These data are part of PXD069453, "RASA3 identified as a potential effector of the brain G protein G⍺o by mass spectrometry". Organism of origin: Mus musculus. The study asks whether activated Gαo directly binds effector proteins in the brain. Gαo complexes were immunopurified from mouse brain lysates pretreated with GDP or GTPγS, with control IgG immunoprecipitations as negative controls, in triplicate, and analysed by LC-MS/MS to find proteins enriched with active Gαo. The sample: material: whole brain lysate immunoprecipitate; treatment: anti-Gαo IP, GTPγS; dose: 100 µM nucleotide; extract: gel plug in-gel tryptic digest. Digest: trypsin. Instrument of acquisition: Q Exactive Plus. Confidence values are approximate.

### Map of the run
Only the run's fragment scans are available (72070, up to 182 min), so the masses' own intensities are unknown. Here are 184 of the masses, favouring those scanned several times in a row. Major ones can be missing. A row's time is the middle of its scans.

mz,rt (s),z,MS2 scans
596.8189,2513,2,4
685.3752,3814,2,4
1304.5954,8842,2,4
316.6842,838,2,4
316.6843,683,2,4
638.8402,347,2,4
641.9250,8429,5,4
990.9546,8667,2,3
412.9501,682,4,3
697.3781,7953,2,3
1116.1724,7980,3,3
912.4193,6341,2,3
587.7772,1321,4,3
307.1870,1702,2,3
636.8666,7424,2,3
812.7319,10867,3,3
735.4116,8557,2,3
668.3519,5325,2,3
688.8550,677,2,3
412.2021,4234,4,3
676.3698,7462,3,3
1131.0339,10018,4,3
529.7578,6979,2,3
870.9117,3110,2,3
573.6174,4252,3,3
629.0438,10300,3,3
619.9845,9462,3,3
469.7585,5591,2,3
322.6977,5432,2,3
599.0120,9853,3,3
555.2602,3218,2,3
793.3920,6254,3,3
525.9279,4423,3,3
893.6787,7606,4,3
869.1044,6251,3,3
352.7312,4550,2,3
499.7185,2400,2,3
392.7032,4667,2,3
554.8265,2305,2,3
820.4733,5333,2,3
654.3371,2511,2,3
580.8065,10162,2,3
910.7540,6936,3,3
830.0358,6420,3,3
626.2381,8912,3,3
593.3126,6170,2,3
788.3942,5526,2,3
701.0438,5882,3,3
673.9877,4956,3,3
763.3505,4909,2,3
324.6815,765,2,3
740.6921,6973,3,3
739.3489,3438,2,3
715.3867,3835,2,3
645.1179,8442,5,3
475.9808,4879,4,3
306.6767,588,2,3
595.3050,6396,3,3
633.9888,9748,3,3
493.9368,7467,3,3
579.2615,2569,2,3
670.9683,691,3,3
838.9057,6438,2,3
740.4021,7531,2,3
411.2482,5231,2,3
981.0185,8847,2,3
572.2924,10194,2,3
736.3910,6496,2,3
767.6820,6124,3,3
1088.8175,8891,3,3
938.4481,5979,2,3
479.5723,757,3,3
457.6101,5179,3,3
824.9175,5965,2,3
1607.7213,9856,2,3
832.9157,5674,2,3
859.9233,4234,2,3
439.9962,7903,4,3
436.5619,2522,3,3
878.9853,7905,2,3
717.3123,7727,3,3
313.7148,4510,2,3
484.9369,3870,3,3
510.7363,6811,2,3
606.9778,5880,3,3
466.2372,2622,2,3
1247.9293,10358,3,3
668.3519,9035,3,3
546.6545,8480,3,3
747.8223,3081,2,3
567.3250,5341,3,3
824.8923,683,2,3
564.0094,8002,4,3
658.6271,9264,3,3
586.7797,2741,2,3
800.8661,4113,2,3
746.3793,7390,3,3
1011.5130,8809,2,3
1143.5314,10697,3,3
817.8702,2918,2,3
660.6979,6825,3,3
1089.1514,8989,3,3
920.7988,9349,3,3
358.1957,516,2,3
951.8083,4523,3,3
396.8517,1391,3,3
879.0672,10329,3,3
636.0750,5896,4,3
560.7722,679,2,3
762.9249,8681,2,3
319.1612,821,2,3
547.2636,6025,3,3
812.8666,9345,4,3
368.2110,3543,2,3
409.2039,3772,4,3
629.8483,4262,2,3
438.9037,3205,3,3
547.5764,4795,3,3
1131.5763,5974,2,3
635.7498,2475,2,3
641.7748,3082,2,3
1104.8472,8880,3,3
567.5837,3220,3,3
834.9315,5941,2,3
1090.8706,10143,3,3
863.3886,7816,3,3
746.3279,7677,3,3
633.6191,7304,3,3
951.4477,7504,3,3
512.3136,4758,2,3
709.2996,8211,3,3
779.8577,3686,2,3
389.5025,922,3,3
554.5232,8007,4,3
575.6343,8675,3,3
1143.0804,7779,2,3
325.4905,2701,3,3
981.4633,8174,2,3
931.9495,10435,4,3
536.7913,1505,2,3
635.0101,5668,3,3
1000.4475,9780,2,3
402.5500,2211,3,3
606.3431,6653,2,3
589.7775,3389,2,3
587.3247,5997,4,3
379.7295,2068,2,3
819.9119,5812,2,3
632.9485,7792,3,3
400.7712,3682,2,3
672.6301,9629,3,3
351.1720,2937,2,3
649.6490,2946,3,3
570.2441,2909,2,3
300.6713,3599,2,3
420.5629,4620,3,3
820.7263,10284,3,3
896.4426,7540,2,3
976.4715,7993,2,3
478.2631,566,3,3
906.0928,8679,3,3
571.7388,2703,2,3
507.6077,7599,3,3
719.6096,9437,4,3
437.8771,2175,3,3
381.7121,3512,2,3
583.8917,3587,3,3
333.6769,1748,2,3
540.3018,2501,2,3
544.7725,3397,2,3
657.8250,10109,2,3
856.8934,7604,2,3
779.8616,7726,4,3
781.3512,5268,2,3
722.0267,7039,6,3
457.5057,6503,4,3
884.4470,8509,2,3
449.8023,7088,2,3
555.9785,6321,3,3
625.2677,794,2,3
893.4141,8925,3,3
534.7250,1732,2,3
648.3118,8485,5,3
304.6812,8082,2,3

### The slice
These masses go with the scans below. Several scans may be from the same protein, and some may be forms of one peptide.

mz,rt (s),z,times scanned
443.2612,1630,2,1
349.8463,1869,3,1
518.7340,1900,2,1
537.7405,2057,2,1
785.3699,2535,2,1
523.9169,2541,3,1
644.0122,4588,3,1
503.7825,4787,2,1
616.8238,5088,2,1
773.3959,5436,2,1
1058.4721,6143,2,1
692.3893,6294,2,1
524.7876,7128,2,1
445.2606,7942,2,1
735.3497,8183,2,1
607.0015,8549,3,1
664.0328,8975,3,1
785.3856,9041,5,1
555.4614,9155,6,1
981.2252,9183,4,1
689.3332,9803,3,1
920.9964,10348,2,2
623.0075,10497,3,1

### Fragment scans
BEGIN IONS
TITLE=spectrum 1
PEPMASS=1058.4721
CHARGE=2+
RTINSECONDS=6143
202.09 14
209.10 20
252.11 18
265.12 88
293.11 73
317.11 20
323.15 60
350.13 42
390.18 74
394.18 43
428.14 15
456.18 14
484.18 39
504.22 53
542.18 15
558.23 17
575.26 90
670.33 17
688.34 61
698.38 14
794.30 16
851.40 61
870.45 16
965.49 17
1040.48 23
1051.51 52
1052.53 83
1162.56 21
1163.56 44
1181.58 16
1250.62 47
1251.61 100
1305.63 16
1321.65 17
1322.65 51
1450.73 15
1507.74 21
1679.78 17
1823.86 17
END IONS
Matched peaks: 390.18: y3 +HAY, 504.22: y4 +N, 575.26: y5 +A, 688.34: y6 +I, 851.40: y7 +Y, 1051.51: y9 +SL, 1250.62: y11 +AQ, 1321.65: y12 +A, 293.11: b2 +YE, 350.13: b3 +G, 794.30: b9, 558.23: y5-NH3, 1162.56: y10-NH3, 265.12: a2, 209.10: HA internal, 252.11: NH internal, 317.11: GSGD internal, 323.15: ANH internal, 394.18: ANHA internal, 1163.56: y10-NH3+i, 1251.61: y11+i, 1322.65: y12+i
Possible peptides:
1) YEGSGDGGAAAQSLYIANHAY picked at isotope +1 (prob. 90%)
Source protein: Fructose-bisphosphate aldolase C (Aldoc, P05063)

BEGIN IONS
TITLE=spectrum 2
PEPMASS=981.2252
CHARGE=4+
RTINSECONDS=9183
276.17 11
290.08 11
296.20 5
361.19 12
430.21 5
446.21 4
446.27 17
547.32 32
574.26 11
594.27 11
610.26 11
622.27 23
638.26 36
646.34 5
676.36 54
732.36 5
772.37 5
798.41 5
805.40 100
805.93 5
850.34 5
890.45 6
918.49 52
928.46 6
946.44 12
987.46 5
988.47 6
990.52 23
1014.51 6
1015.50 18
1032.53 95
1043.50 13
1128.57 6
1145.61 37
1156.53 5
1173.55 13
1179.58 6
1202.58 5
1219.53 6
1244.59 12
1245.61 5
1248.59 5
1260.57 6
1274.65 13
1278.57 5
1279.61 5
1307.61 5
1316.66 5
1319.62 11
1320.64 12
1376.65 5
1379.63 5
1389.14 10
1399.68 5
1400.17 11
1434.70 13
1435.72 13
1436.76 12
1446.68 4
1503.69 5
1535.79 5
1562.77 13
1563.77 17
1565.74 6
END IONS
Matched peaks: 276.17: y2 +TR, 446.27: y4 +GL, 547.32: y5 +T, 676.36: y6 +E, 805.40: y7 +E, 918.49: y8 +L, 1032.53: y9 +N, 1145.61: y10 +L, 1274.65: y11 +E, 1434.70: y12 +C[Carbamidomethyl], 1565.74: y13 +M, 638.26: b5, 850.34: b7 +PD, 805.93: b14(2+), 1244.59: b22(2+), 1389.14: b24(2+) +C[Carbamidomethyl]E, 1015.50: y9-NH3, 574.26: b5-CH4SO, 610.26: a5, 290.08: C[Carbamidomethyl]E internal, 1435.72: y12+i
Possible peptides:
1) [Gln->pyro-Glu]-QM[Oxidation]ELHPDKPPILLVAGKDDMEMC[Carbamidomethyl]ELNLEETGLTR (prob. 90%)
Source protein: Unconventional myosin-VI (Myo6, Q64331)

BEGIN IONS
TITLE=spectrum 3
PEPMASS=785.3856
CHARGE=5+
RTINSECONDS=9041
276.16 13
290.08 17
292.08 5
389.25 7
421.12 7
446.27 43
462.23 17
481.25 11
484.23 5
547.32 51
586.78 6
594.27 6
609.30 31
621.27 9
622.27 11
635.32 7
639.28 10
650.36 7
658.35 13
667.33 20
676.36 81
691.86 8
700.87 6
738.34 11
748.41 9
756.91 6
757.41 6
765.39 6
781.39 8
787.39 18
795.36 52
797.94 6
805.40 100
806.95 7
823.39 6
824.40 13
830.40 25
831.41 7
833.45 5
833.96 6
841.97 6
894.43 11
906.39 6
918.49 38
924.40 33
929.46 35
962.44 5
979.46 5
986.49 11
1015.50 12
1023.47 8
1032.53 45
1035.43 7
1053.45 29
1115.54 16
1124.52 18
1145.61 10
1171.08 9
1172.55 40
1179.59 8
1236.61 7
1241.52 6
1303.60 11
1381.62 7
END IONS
Compared with scan 2, the neutral mass is about 1.02 Da heavier. Recurring here: scan 2's y2, y4, y5, y6, y7, y8, y9 and y10.
Matched peaks: 276.16: y2 +TR, 389.25: y3 +L, 446.27: y4 +G, 547.32: y5 +T, 676.36: y6 +E, 805.40: y7 +E, 918.49: y8 +L, 1032.53: y9 +N, 1145.61: y10 +L, 979.46: b8, 756.91: b13(2+), 841.97: b15(2+) +VA, 1179.59: b21(2+), 658.35: y6-H2O, 787.39: y7-H2O, 1015.50: y9-NH3, 484.23: b4-H2O, 622.27: b5-NH3, 962.44: b8-NH3, 635.32: b11-NH3(2+), 691.86: b12-NH3(2+), 797.94: b14-NH3(2+), 833.45: b15-NH3(2+), 1171.08: b21-NH3(2+), 1236.61: b22-NH3(2+), 290.08: C[Carbamidomethyl]E internal, 292.08: MC[Carbamidomethyl] internal, 421.12: EMC[Carbamidomethyl] internal, 757.41: b13(2+)+i, 833.96: b15-NH3(2+)+i
Possible peptides:
1) QMELHPDKPPILLVAGKDDMEMC[Carbamidomethyl]ELNLEETGLTR (prob. 90%)
Source protein: Unconventional myosin-VI (Myo6, Q64331)
Likely also present: SVNESLNNLFITEEDYQALR (3+, m/z 785.72): 650.36: y5, 765.39: y6, 894.43: y7, 1023.47: y8, 1124.52: y9

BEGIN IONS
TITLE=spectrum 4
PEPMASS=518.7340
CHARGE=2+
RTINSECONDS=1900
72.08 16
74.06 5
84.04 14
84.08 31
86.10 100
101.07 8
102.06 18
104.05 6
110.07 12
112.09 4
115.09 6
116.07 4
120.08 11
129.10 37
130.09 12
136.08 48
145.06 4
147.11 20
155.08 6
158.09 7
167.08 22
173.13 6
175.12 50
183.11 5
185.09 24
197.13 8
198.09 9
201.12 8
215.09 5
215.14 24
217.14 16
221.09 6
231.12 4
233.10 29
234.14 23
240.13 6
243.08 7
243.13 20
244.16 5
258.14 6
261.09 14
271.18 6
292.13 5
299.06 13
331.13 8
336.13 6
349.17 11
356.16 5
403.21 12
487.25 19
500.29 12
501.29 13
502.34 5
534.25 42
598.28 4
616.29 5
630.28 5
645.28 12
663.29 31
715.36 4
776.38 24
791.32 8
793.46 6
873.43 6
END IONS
Matched peaks: 147.11: y1 +K, 234.14: y2 +S, 349.17: y3 +D, 534.25: y5 +GQ, 663.29: y6 +E, 776.38: y7 +L, 261.09: b2 +EM, 129.10: y1-H2O, 130.09: y1-NH3, 645.28: y6-H2O, 243.08: b2-H2O, 356.16: b3-H2O, 102.06: a1, 233.10: a2, 331.13: QDS internal, 84.04: Imm-E-H2O, 84.08: Imm-K-NH3, 86.10: Imm-L/I, 101.07: Imm-Q, 104.05: Imm-M
Possible peptides:
1) EMLEGQDSK (prob. 99%)
Source protein: WD repeat-containing protein 37 (Wdr37, Q8CBE3)

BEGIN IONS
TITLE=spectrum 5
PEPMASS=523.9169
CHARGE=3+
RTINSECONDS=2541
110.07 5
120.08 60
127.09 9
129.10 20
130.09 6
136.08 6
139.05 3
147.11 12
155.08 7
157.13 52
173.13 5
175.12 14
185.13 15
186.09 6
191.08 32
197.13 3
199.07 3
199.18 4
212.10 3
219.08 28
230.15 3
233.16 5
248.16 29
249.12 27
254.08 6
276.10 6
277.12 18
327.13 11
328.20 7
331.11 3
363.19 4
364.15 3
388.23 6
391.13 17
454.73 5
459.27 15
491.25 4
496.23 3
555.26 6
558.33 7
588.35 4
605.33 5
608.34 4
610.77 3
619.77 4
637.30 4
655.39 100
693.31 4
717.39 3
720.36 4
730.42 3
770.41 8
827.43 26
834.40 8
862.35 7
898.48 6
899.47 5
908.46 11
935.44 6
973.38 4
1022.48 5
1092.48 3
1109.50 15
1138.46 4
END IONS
Matched peaks: 147.11: y1 +K, 248.16: y2 +T, 363.19: y3 +D, 605.33: y5 +NK, 720.36: y6 +N[Deamidated], 834.40: y7 +N, 935.44: y8 +T, 1022.48: y9 +S, 1109.50: y10 +S, 555.26: y10(2+), 619.77: y11(2+) +E, 693.31: y12(2+) +F, 185.13: b2 +AL, 129.10: y1-H2O, 130.09: y1-NH3, 230.15: y2-H2O, 1092.48: y10-NH3, 610.77: y11-H2O(2+), 157.13: a2, 364.15: FES internal, 120.08: Imm-F
Possible peptides:
1) ALFESSTNN[Deamidated]NKDTK (prob. 90%)
2) ALFESSTN[Deamidated]NNKDTK (prob. 5%)
Source protein: Unconventional myosin-VI (Myo6, Q64331)

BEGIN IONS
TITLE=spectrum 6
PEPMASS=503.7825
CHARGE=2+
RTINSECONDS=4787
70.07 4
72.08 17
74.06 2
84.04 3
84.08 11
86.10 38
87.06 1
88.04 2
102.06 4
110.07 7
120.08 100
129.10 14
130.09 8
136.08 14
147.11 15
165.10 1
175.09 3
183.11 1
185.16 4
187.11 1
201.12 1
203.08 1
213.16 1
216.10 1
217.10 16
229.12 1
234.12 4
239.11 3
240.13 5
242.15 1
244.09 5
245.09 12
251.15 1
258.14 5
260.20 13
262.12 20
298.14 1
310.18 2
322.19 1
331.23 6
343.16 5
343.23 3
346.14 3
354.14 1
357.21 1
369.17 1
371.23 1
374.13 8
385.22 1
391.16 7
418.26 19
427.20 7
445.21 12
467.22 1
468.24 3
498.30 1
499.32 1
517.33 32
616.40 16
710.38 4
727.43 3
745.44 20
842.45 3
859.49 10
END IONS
Matched peaks: 147.11: y1 +K, 260.20: y2 +L, 331.23: y3 +A, 418.26: y4 +S, 517.33: y5 +V, 616.40: y6 +V, 745.44: y7 +E, 859.49: y8 +N, 262.12: b2 +FN, 391.16: b3 +E, 129.10: y1-H2O, 130.09: y1-NH3, 201.12: y4-NH3(2+), 499.32: y5-H2O, 727.43: y7-H2O, 245.09: b2-NH3, 374.13: b3-NH3, 234.12: a2, 187.11: VS internal, 216.10: NE-CO internal, 229.12: EV internal, 240.13: VSA-H2O internal, 244.09: NE internal, 258.14: VSA internal, 343.16: NEV internal, 357.21: VVSA internal, 371.23: VSAL internal, 72.08: Imm-V, 84.04: Imm-E-H2O, 84.08: Imm-K-NH3, 86.10: Imm-L/I, 87.06: Imm-N, 102.06: Imm-E, 120.08: Imm-F
Possible peptides:
1) FNEVVSALK (prob. 99%)
Source protein: Unconventional myosin-VI (Myo6, Q64331)

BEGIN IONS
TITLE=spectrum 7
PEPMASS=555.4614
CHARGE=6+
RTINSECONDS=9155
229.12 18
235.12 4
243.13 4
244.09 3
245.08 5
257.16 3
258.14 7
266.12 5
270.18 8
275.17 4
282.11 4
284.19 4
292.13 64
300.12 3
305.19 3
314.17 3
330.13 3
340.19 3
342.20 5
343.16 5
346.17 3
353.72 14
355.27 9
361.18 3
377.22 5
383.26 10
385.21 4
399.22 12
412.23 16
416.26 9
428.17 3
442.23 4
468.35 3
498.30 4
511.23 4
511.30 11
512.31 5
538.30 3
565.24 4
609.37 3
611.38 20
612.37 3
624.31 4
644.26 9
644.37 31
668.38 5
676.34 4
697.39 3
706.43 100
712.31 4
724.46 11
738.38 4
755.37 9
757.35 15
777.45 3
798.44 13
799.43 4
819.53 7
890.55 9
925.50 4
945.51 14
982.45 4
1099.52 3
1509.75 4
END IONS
Matched peaks: 275.17: y2 +QK, 412.23: y3 +H, 511.30: y4 +V, 697.39: y6 +SV, 798.44: y7 +T, 945.51: y8 +F, 1509.75: y13, 755.37: y13(2+), 270.18: b3 +LVG, 383.26: b4 +I, 611.38: b6 +LD, 724.46: b7 +I, 257.16: y2-H2O, 258.14: y2-NH3, 819.53: b8-H2O, 355.27: a4, 282.11: PSD-H2O internal, 284.19: GIL internal, 300.12: PSD internal, 342.20: ILD internal, 399.22: GILD internal, 565.24: PSDQH internal
Possible peptides:
1) LVGILDILDEENRLPQPSDQHFTSVVHQK (prob. 90%)
Source protein: Unconventional myosin-VI (Myo6, Q64331)

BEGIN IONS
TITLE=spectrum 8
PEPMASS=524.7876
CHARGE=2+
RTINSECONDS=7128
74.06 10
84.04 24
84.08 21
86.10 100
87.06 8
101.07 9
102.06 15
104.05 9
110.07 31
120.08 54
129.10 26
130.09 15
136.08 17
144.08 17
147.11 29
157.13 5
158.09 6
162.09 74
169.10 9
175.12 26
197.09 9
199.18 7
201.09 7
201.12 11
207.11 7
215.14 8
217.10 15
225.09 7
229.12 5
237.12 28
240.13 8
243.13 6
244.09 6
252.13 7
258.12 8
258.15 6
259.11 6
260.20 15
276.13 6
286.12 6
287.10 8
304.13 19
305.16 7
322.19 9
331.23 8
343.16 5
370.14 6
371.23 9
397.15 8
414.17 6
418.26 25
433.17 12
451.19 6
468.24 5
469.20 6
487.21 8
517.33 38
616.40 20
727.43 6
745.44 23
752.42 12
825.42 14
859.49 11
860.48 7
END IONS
Relative to scan 6, the neutral mass is about 42.01 Da heavier. The peaks in common include that scan's y1, y2, y3, y4, y5, y6, y7 and y8. Shifted by that mass: scan 6's b2 to 304.13, b3 to 433.17.
Matched peaks: 147.11: y1 +K, 260.20: y2 +L, 331.23: y3 +A, 418.26: y4 +S, 517.33: y5 +V, 616.40: y6 +V, 745.44: y7 +E, 859.49: y8 +N, 304.13: b2 +[Acetyl]-FN, 433.17: b3 +E, 129.10: y1-H2O, 130.09: y1-NH3, 201.12: y4-NH3(2+), 727.43: y7-H2O, 286.12: b2-H2O, 287.10: b2-NH3, 162.09: a1, 276.13: a2, 229.12: EV internal, 240.13: VSA-H2O internal, 244.09: NE internal, 258.15: VSA internal, 343.16: NEV internal, 84.04: Imm-E-H2O, 84.08: Imm-K-NH3, 86.10: Imm-L/I, 87.06: Imm-N, 102.06: Imm-E, 120.08: Imm-F
Possible peptides:
1) [Acetyl]-FNEVVSALK (prob. 80%)
Source protein: Unconventional myosin-VI (Myo6, Q64331), if the peptide is right

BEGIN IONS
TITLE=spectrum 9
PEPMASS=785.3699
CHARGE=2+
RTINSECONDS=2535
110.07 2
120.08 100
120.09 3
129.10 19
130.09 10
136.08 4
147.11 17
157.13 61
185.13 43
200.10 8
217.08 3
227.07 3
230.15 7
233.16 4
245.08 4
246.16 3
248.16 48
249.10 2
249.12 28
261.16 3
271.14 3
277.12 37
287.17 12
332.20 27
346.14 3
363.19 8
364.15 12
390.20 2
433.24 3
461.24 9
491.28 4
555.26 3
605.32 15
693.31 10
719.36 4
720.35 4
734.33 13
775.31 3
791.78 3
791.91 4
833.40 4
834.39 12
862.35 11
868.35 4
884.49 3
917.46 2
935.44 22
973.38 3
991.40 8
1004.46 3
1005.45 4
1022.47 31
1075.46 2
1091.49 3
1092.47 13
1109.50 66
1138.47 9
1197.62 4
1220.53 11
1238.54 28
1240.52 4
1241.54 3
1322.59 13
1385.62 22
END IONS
Same neutral mass as scan 5, in a different charge state and at about the same time. Recurring here: that scan's y5, y6, y7, y8, y9, y10, y10(2+) and y12(2+).
Matched peaks: 147.11: y1 +K, 248.16: y2 +T, 363.19: y3 +D, 491.28: y4 +K, 605.32: y5 +N, 720.35: y6 +N[Deamidated], 834.39: y7 +N, 935.44: y8 +T, 1022.47: y9 +S, 1109.50: y10 +S, 555.26: y10(2+), 1238.54: y11 +E, 1385.62: y12 +F, 693.31: y12(2+), 185.13: b2 +AL, 332.20: b3 +F, 461.24: b4 +E, 1322.59: b12, 129.10: y1-H2O, 130.09: y1-NH3, 230.15: y2-H2O, 1004.46: y9-H2O, 1005.45: y9-NH3, 1091.49: y10-H2O, 1092.47: y10-NH3, 1220.53: y11-H2O, 157.13: a2, 433.24: a4, 217.08: ES internal, 233.16: LF-CO internal, 249.12: FE-CO internal, 261.16: LF internal, 277.12: FE internal, 346.14: FES-H2O internal, 364.15: FES internal, 390.20: LFE internal, 120.08: Imm-F
Possible peptides:
1) ALFESSTNN[Deamidated]NKDTK (prob. 80%)
2) ALFESSTN[Deamidated]NNKDTK (prob. 15%)
Source protein: Unconventional myosin-VI (Myo6, Q64331)

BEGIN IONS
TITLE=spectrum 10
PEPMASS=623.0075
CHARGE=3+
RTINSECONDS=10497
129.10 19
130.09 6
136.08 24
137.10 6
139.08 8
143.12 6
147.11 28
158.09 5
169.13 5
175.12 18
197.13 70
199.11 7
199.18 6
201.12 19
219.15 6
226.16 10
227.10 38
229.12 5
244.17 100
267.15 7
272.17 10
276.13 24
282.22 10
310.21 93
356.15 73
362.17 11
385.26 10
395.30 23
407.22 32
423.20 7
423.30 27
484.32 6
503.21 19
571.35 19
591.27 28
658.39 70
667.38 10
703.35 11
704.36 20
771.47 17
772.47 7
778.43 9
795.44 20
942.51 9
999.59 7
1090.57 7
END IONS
Matched peaks: 147.11: y1 +K, 244.17: y2 +P, 407.22: y3 +Y, 667.38: y5 +FL, 795.44: y6 +Q, 942.51: y7 +F, 197.13: b2 +[Delta:H(2)C(2)]-LG, 310.21: b3 +L, 423.30: b4 +I, 778.43: b7 +PEE, 129.10: y1-H2O, 130.09: y1-NH3, 226.16: y2-H2O, 169.13: a2, 282.22: a3, 395.30: a4, 199.11: PE-CO internal, 227.10: PE internal, 276.13: FQ internal, 356.15: PEE internal, 423.20: FFQ internal, 503.21: PEEF internal, 136.08: Imm-Y
Possible peptides:
1) [Delta:H(2)C(2)]-LGLIPEEFFQFLYPK (prob. 90%)
Source protein: ATP synthase peripheral stalk subunit b, mitochondrial (Atp5pb, Q9CQQ7)

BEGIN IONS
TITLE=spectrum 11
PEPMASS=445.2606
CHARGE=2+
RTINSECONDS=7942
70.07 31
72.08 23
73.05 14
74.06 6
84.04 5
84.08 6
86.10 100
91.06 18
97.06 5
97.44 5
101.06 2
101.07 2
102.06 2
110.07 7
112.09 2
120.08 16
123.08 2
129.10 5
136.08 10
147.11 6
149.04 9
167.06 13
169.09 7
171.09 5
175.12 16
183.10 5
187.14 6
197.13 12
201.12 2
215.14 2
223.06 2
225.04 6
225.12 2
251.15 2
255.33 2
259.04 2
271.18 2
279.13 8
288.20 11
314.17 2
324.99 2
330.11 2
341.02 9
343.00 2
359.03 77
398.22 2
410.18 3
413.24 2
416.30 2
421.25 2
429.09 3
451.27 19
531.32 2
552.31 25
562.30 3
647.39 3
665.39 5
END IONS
Matched peaks: 175.12: y1 +R, 288.20: y2 +I, 451.27: y3 +Y, 552.31: y4 +T, 665.39: y5 +L, 225.12: b2 +[Gln->pyro-Glu]-QL, 271.18: y2-NH3, 647.39: y5-H2O, 421.25: b4-H2O, 84.04: a1, 197.13: a2, 74.06: Imm-T, 86.10: Imm-L/I, 101.07: Imm-Q, 112.09: Imm-R-NH3, 136.08: Imm-Y
Possible peptides:
1) [Gln->pyro-Glu]-QLLTYIR (prob. 99%)
Source protein: COP9 signalosome complex subunit 2 (Cops2, P61202)

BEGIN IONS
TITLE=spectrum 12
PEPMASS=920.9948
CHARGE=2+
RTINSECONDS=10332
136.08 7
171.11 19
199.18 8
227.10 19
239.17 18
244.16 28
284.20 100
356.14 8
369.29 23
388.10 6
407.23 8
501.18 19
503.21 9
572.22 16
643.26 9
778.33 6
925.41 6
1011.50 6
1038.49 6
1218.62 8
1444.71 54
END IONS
Matched peaks: 244.16: y2 +PK, 407.23: y3 +Y, 1218.62: y9, 1444.71: y11 +PE, 171.11: b2 +LG, 284.20: b3 +L, 227.10: PE internal, 356.14: PEE internal, 503.21: PEEF internal, 136.08: Imm-Y
Possible peptides:
1) LGLIPEEFFQFLYPK (prob. 90%)
Source protein: ATP synthase peripheral stalk subunit b, mitochondrial (Atp5pb, Q9CQQ7)

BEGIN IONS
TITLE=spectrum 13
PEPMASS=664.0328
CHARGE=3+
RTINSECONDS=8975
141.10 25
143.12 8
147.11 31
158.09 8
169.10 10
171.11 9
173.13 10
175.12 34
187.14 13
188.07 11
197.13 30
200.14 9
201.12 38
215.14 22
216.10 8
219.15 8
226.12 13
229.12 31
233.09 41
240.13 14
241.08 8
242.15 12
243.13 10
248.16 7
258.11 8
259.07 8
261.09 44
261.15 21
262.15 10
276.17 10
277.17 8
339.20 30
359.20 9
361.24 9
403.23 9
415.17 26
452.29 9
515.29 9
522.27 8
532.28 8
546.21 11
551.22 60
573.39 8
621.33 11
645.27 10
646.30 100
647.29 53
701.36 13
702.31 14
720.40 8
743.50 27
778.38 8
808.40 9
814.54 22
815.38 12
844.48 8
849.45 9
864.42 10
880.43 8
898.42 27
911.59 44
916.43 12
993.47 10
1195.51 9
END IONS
Matched peaks: 147.11: y1 +K, 361.24: y3 +TL, 573.39: y5 +IV, 743.50: y7 +AV, 814.54: y8 +A, 911.59: y9 +P, 415.17: b3 +NYH, 546.21: b4 +M, 645.27: b5 +V, 702.31: b6 +G, 815.38: b7 +L, 916.43: b8 +T, 261.09: b2-NH3, 898.42: b8-H2O, 240.13: PAA internal, 242.15: AAV internal, 339.20: PAAV internal
Possible peptides:
1) NYHMVGLTYPAAVIVTLK (prob. 99%)
Source protein: Dual specificity calcium/calmodulin-dependent 3',5'-cyclic nucleotide phosphodiesterase 1A (Pde1a, Q61481)

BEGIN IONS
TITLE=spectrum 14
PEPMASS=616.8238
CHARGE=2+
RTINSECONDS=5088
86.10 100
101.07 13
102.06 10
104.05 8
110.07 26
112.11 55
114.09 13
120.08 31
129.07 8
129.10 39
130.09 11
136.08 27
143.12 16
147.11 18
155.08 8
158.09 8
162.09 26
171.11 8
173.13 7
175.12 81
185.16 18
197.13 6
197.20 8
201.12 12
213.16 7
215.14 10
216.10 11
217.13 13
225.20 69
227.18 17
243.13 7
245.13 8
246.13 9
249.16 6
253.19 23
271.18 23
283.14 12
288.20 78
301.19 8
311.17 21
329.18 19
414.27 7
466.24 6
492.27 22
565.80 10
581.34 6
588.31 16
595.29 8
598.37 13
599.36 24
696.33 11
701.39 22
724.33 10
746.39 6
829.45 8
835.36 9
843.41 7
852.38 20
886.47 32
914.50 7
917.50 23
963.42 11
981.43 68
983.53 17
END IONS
Matched peaks: no assignments
Possible peptides: no reliable match

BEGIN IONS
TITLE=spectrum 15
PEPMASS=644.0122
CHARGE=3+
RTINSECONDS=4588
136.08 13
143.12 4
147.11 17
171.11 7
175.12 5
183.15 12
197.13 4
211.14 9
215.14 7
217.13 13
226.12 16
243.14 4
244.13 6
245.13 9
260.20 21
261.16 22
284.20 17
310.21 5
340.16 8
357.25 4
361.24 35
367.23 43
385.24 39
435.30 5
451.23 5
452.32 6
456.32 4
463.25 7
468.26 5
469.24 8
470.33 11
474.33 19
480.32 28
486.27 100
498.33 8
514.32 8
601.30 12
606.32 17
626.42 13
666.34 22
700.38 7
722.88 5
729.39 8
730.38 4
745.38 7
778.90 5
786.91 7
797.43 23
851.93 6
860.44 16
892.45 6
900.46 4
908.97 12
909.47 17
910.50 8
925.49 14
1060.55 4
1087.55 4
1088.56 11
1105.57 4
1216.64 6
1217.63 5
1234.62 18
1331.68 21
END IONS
Matched peaks: 147.11: y1 +K, 261.16: y2 +N, 486.27: y4 +PQ, 601.30: y5 +D, 729.39: y6 +K, 892.45: y7 +Y, 786.91: y13(2+), 860.44: y14(2+) +F, 908.97: y15(2+) +P, 606.32: y15(3+), 211.14: b2 +IP, 910.50: b8, 722.88: b12(2+), 243.14: y2-H2O, 244.13: y2-NH3, 468.26: y4-H2O, 469.24: y4-NH3, 851.93: y14-NH3(2+), 900.46: y15-NH3(2+), 183.15: a2, 340.16: PQN internal, 514.32: PFIR internal, 136.08: Imm-Y, 909.47: y15(2+)+i
Possible peptides:
1) IPFIRPADQYKDPQNK (prob. 99%)
Source protein: Unconventional myosin-VI (Myo6, Q64331)

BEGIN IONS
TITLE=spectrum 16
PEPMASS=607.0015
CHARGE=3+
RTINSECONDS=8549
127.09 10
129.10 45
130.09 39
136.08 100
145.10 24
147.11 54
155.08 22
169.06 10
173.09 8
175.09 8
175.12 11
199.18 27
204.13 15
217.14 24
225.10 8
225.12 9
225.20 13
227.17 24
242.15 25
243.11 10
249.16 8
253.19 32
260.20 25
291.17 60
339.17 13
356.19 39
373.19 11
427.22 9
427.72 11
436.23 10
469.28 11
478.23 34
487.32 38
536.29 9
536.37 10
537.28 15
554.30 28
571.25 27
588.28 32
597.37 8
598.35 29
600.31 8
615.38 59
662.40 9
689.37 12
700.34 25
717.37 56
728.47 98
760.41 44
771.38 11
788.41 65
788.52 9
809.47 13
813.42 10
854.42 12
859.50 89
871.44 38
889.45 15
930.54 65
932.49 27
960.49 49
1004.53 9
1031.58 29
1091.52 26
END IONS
Matched peaks: 147.11: y1 +K, 260.20: y2 +L, 487.32: y4 +NL, 615.38: y5 +Q, 728.47: y6 +L, 859.50: y7 +M, 930.54: y8 +A, 1031.58: y9 +T, 554.30: b5, 717.37: b6 +Y, 788.41: b7 +A, 889.45: b8 +T, 960.49: b9 +A, 1091.52: b10 +M, 129.10: y1-H2O, 130.09: y1-NH3, 598.35: y5-NH3, 436.23: b4-NH3, 536.29: b5-H2O, 537.28: b5-NH3, 700.34: b6-NH3, 771.38: b7-NH3, 871.44: b8-H2O, 689.37: a6, 760.41: a7, 932.49: a9, 145.10: AT-CO internal, 155.08: AT-H2O internal, 173.09: AT internal, 199.18: LL-CO internal, 227.17: LL internal, 242.15: LQ internal, 243.11: QN internal, 356.19: LQN internal, 373.19: MLQ internal, 469.28: LQNL internal, 136.08: Imm-Y
Possible peptides:
1) QARPTYATAMLQNLLK (prob. 99%)
Source protein: Unconventional myosin-VI (Myo6, Q64331)

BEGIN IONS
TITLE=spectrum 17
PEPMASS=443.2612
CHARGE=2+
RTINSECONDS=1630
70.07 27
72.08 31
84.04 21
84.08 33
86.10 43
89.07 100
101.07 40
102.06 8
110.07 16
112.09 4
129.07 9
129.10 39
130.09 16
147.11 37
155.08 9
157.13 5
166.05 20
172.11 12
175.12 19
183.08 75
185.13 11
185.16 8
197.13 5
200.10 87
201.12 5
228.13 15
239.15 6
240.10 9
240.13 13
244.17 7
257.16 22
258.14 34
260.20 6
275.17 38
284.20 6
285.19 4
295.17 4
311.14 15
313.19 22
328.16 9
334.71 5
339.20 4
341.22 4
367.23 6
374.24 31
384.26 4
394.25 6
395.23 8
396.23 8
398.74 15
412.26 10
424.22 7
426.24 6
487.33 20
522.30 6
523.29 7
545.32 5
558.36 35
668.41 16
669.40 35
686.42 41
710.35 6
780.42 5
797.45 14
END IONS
Matched peaks: 147.11: y1 +K, 275.17: y2 +Q, 374.24: y3 +V, 487.33: y4 +L, 244.17: y4(2+), 558.36: y5 +A, 686.42: y6 +Q, 200.10: b2 +AQ, 328.16: b3 +Q, 129.10: y1-H2O, 130.09: y1-NH3, 257.16: y2-H2O, 258.14: y2-NH3, 669.40: y6-NH3, 797.45: y7-NH3, 183.08: b2-NH3, 311.14: b3-NH3, 172.11: a2, 157.13: AL-CO internal, 185.13: AL internal, 228.13: VQ internal, 284.20: ALV internal, 313.19: QAL internal, 341.22: LVQ internal, 412.26: QALV internal, 72.08: Imm-V, 84.04: Imm-Q-NH3, 84.08: Imm-K-NH3, 86.10: Imm-L/I, 101.07: Imm-Q
Possible peptides:
1) AQQALVQK (prob. 99%)
Source protein: ATP synthase peripheral stalk subunit b, mitochondrial (Atp5pb, Q9CQQ7)

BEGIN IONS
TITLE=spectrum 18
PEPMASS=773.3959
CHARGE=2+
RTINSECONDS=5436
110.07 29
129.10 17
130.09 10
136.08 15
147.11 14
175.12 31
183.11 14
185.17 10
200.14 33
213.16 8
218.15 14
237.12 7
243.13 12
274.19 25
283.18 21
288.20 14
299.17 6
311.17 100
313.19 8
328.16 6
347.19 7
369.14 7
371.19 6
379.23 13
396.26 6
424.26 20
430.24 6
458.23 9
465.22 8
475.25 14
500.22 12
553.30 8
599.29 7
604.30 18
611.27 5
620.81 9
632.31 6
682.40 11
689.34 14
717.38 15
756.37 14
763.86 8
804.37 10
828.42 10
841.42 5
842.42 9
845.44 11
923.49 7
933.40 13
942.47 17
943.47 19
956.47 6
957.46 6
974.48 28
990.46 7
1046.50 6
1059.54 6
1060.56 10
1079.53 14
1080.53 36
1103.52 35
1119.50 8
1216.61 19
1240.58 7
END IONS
Matched peaks: no assignments
Possible peptides: not identified

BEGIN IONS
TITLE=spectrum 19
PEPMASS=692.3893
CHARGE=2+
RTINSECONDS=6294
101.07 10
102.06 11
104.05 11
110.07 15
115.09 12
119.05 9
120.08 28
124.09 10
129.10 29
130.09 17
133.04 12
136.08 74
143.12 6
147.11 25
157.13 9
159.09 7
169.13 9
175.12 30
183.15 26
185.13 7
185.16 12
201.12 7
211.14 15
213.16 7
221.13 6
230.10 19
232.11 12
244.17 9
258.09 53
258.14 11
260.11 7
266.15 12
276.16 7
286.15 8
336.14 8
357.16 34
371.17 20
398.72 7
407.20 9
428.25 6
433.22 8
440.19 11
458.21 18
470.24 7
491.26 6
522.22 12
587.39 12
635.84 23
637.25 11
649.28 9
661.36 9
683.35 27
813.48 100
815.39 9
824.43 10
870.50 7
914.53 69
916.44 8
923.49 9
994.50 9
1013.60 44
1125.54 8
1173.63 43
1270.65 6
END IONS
Matched peaks: 175.12: y1 +R, 587.39: y5, 813.48: y7 +PE, 914.53: y8 +T, 1013.60: y9 +V, 1173.63: y10 +C[Carbamidomethyl], 635.84: y11(2+) +P, 211.14: b2 +IP, 371.17: b3 +C[Carbamidomethyl], 470.24: b4 +V, 183.15: a2, 357.16: PC[Carbamidomethyl]V internal, 458.21: PC[Carbamidomethyl]VT internal, 102.06: Imm-E, 133.04: Imm-C(cam)
Possible peptides:
1) IPC[Carbamidomethyl]VTPETVVIR (prob. 99%)
Source protein: Ankyrin-1 (Ank1, Q02357)

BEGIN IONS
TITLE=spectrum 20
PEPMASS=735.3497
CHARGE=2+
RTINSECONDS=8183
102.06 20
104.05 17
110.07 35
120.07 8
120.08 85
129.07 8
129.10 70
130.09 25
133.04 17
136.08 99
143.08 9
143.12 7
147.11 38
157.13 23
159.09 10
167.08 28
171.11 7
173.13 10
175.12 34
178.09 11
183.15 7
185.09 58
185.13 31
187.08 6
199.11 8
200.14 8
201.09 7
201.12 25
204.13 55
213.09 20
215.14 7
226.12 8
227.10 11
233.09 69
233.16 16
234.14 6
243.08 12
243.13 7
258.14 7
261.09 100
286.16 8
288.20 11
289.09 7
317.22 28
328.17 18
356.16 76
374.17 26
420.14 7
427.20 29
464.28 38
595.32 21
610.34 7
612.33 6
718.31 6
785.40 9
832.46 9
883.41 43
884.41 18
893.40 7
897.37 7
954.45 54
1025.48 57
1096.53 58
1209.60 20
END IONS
Matched peaks: 147.11: y1 +K, 204.13: y2 +G, 317.22: y3 +L, 464.28: y4 +F, 595.32: y5 +M, 883.41: y7 +C[Carbamidomethyl]Q, 954.45: y8 +A, 1025.48: y9 +A, 1096.53: y10 +A, 1209.60: y11 +L, 261.09: b2 +EM, 374.17: b3 +L, 129.10: y1-H2O, 130.09: y1-NH3, 243.08: b2-H2O, 356.16: b3-H2O, 427.20: b4-H2O, 102.06: a1, 233.09: a2, 143.08: AA internal, 143.12: LG-CO internal, 157.13: LA-CO internal, 171.11: LG internal, 185.13: LA internal, 289.09: C[Carbamidomethyl]Q internal, 420.14: C[Carbamidomethyl]QM internal, 104.05: Imm-M, 120.08: Imm-F, 133.04: Imm-C(cam)
Possible peptides:
1) EMLAAAC[Carbamidomethyl]QMFLGK (prob. 99%)
Source protein: Flotillin-1 (Flot1, O08917)

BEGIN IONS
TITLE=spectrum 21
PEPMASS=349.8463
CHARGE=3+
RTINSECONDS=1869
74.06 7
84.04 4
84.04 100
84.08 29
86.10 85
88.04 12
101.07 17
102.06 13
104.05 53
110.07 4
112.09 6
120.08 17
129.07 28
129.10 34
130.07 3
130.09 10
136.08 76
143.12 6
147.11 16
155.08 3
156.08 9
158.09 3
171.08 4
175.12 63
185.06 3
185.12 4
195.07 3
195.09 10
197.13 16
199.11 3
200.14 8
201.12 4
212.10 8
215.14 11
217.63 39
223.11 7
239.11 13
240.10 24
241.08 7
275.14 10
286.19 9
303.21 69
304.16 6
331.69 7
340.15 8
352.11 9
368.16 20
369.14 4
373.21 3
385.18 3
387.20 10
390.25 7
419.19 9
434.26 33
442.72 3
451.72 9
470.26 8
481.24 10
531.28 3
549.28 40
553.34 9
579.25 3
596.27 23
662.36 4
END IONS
Matched peaks: 175.12: y1 +R, 303.21: y2 +K, 434.26: y3 +M, 217.63: y3(2+), 549.28: y4 +D, 275.14: y4(2+), 662.36: y5 +I, 331.69: y5(2+), 158.09: y1-NH3, 286.19: y2-NH3, 531.28: y4-H2O, 387.20: y6-H2O(2+), 451.72: y7-NH3(2+), 239.11: b2-H2O, 240.10: b2-NH3, 368.16: b3-H2O, 369.14: b3-NH3, 481.24: b4-H2O, 596.27: b5-H2O, 101.07: a1, 84.04: Imm-E-H2O, 84.08: Imm-K-NH3, 86.10: Imm-L/I, 88.04: Imm-D, 102.06: Imm-E, 104.05: Imm-M, 112.09: Imm-R-NH3
Possible peptides:
1) QQEIDMKR (prob. 99%)
Source protein: Unconventional myosin-VI (Myo6, Q64331)

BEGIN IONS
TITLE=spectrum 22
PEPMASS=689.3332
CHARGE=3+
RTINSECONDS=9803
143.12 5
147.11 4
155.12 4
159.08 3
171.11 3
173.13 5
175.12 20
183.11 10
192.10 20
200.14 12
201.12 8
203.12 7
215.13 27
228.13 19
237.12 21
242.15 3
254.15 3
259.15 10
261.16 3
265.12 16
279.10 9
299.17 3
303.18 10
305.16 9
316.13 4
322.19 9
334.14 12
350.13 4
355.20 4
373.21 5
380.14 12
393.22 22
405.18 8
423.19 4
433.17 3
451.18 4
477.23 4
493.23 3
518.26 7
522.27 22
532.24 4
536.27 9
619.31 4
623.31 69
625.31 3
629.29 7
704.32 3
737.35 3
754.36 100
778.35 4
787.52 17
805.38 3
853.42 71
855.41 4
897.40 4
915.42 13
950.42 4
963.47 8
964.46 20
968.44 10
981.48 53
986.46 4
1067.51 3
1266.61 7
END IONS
Matched peaks: 175.12: y1 +R, 322.19: y2 +F, 393.22: y3 +A, 522.27: y4 +E, 623.31: y5 +T, 754.36: y6 +M, 853.42: y7 +V, 981.48: y8 +Q, 1266.61: y11 +DAV, 265.12: b2 +YT, 423.19: b4 +SA, 536.27: b5 +L, 915.42: b8 +TYD, 986.46: b9 +A, 305.16: y2-NH3, 963.47: y8-H2O, 964.46: y8-NH3, 625.31: y11-NH3(2+), 334.14: b3-H2O, 405.18: b4-H2O, 518.26: b5-H2O, 619.31: b6-H2O, 897.40: b8-H2O, 968.44: b9-H2O, 1067.51: b10-H2O, 237.12: a2, 143.12: AV-CO internal, 159.08: SA internal, 171.11: AV internal, 200.14: VQ-CO internal, 228.13: VQ internal, 279.10: YD internal, 299.17: AVQ internal, 350.13: YDA internal, 373.21: TSAL internal, 380.14: TYD internal, 451.18: TYDA internal, 493.23: LTYD internal
Possible peptides:
1) YTSALTYDAVQVMTEAFR (prob. 99%)
Source protein: Glutamate receptor 2 (Gria2, P23819)

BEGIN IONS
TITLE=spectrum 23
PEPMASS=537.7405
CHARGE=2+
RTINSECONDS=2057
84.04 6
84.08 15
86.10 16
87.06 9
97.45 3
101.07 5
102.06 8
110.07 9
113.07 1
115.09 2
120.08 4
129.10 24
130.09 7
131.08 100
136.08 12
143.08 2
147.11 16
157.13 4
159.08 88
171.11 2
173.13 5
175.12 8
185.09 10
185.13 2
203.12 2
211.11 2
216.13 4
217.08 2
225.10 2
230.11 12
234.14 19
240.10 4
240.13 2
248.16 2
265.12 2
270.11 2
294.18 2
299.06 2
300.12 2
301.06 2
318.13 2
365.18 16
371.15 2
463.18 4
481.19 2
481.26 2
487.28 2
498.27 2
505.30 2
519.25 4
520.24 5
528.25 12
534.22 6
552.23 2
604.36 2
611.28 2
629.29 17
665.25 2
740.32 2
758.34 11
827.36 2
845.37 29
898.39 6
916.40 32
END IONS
Matched peaks: 147.11: y1 +K, 234.14: y2 +S, 365.18: y3 +M, 528.25: y4 +Y, 629.29: y5 +T, 758.34: y6 +E, 845.37: y7 +S, 916.40: y8 +A, 159.08: b2 +SA, 230.11: b3 +A, 129.10: y1-H2O, 130.09: y1-NH3, 216.13: y2-H2O, 740.32: y6-H2O, 371.15: y6-NH3(2+), 827.36: y7-H2O, 898.39: y8-H2O, 131.08: a2, 115.09: AA-CO internal, 143.08: AA internal, 217.08: SE internal, 265.12: TY internal, 300.12: SET-H2O internal, 318.13: SET internal, 481.19: SETY internal, 84.04: Imm-E-H2O, 84.08: Imm-K-NH3, 102.06: Imm-E, 136.08: Imm-Y
Possible peptides:
1) SAASETYMSK (prob. 99%)
Source protein: SLIT-ROBO Rho GTPase-activating protein 3 (Srgap3, Q812A2)

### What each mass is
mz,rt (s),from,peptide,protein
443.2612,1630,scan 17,AQQALVQK,Atp5pb
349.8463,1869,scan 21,QQEIDMKR,Myo6
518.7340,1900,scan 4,EMLEGQDSK,Wdr37
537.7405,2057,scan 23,SAASETYMSK,Srgap3
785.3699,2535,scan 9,ALFESSTNN[Deamidated]NKDTK (site uncertain),Myo6
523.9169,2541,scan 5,ALFESSTNN[Deamidated]NKDTK (site uncertain),Myo6
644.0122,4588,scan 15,IPFIRPADQYKDPQNK,Myo6
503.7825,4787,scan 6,FNEVVSALK,Myo6
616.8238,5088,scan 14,unknown,-
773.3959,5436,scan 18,unknown,-
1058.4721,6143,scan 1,YEGSGDGGAAAQSLYIANHAY picked at isotope +1,Aldoc
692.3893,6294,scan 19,IPC[Carbamidomethyl]VTPETVVIR,Ank1
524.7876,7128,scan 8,[Acetyl]-FNEVVSALK (uncertain),"Myo6, if the peptide is right"
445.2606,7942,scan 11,[Gln->pyro-Glu]-QLLTYIR,Cops2
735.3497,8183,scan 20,EMLAAAC[Carbamidomethyl]QMFLGK,Flot1
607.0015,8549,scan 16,QARPTYATAMLQNLLK,Myo6
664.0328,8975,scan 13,NYHMVGLTYPAAVIVTLK,Pde1a
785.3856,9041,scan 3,QMELHPDKPPILLVAGKDDMEMC[Carbamidomethyl]ELNLEETGLTR,Myo6
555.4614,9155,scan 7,LVGILDILDEENRLPQPSDQHFTSVVHQK,Myo6
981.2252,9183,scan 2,[Gln->pyro-Glu]-QM[Oxidation]ELHPDKPPILLVAGKDDMEMC[Carbamidomethyl]ELNLEETGLTR,Myo6
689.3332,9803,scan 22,YTSALTYDAVQVMTEAFR,Gria2
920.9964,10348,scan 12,LGLIPEEFFQFLYPK,Atp5pb
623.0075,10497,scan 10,[Delta:H(2)C(2)]-LGLIPEEFFQFLYPK,Atp5pb

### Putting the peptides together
- Scans 2, 3, 5, 6, 7, 9, 15, 16 and 21: 7 peptides of Unconventional myosin-VI (Myo6, Q64331). These scans cover residues 522-550, 619-632, 853-861, 1136-1143, 1150-1165, 1182-1215 and 1247-1262 of its 1262 residues. Scan 8 may belong here too.
- Scans 10, 12 and 17: 2 peptides of ATP synthase peripheral stalk subunit b, mitochondrial (Atp5pb, Q9CQQ7). These scans cover residues 56-70 and 155-162 of its 256 residues.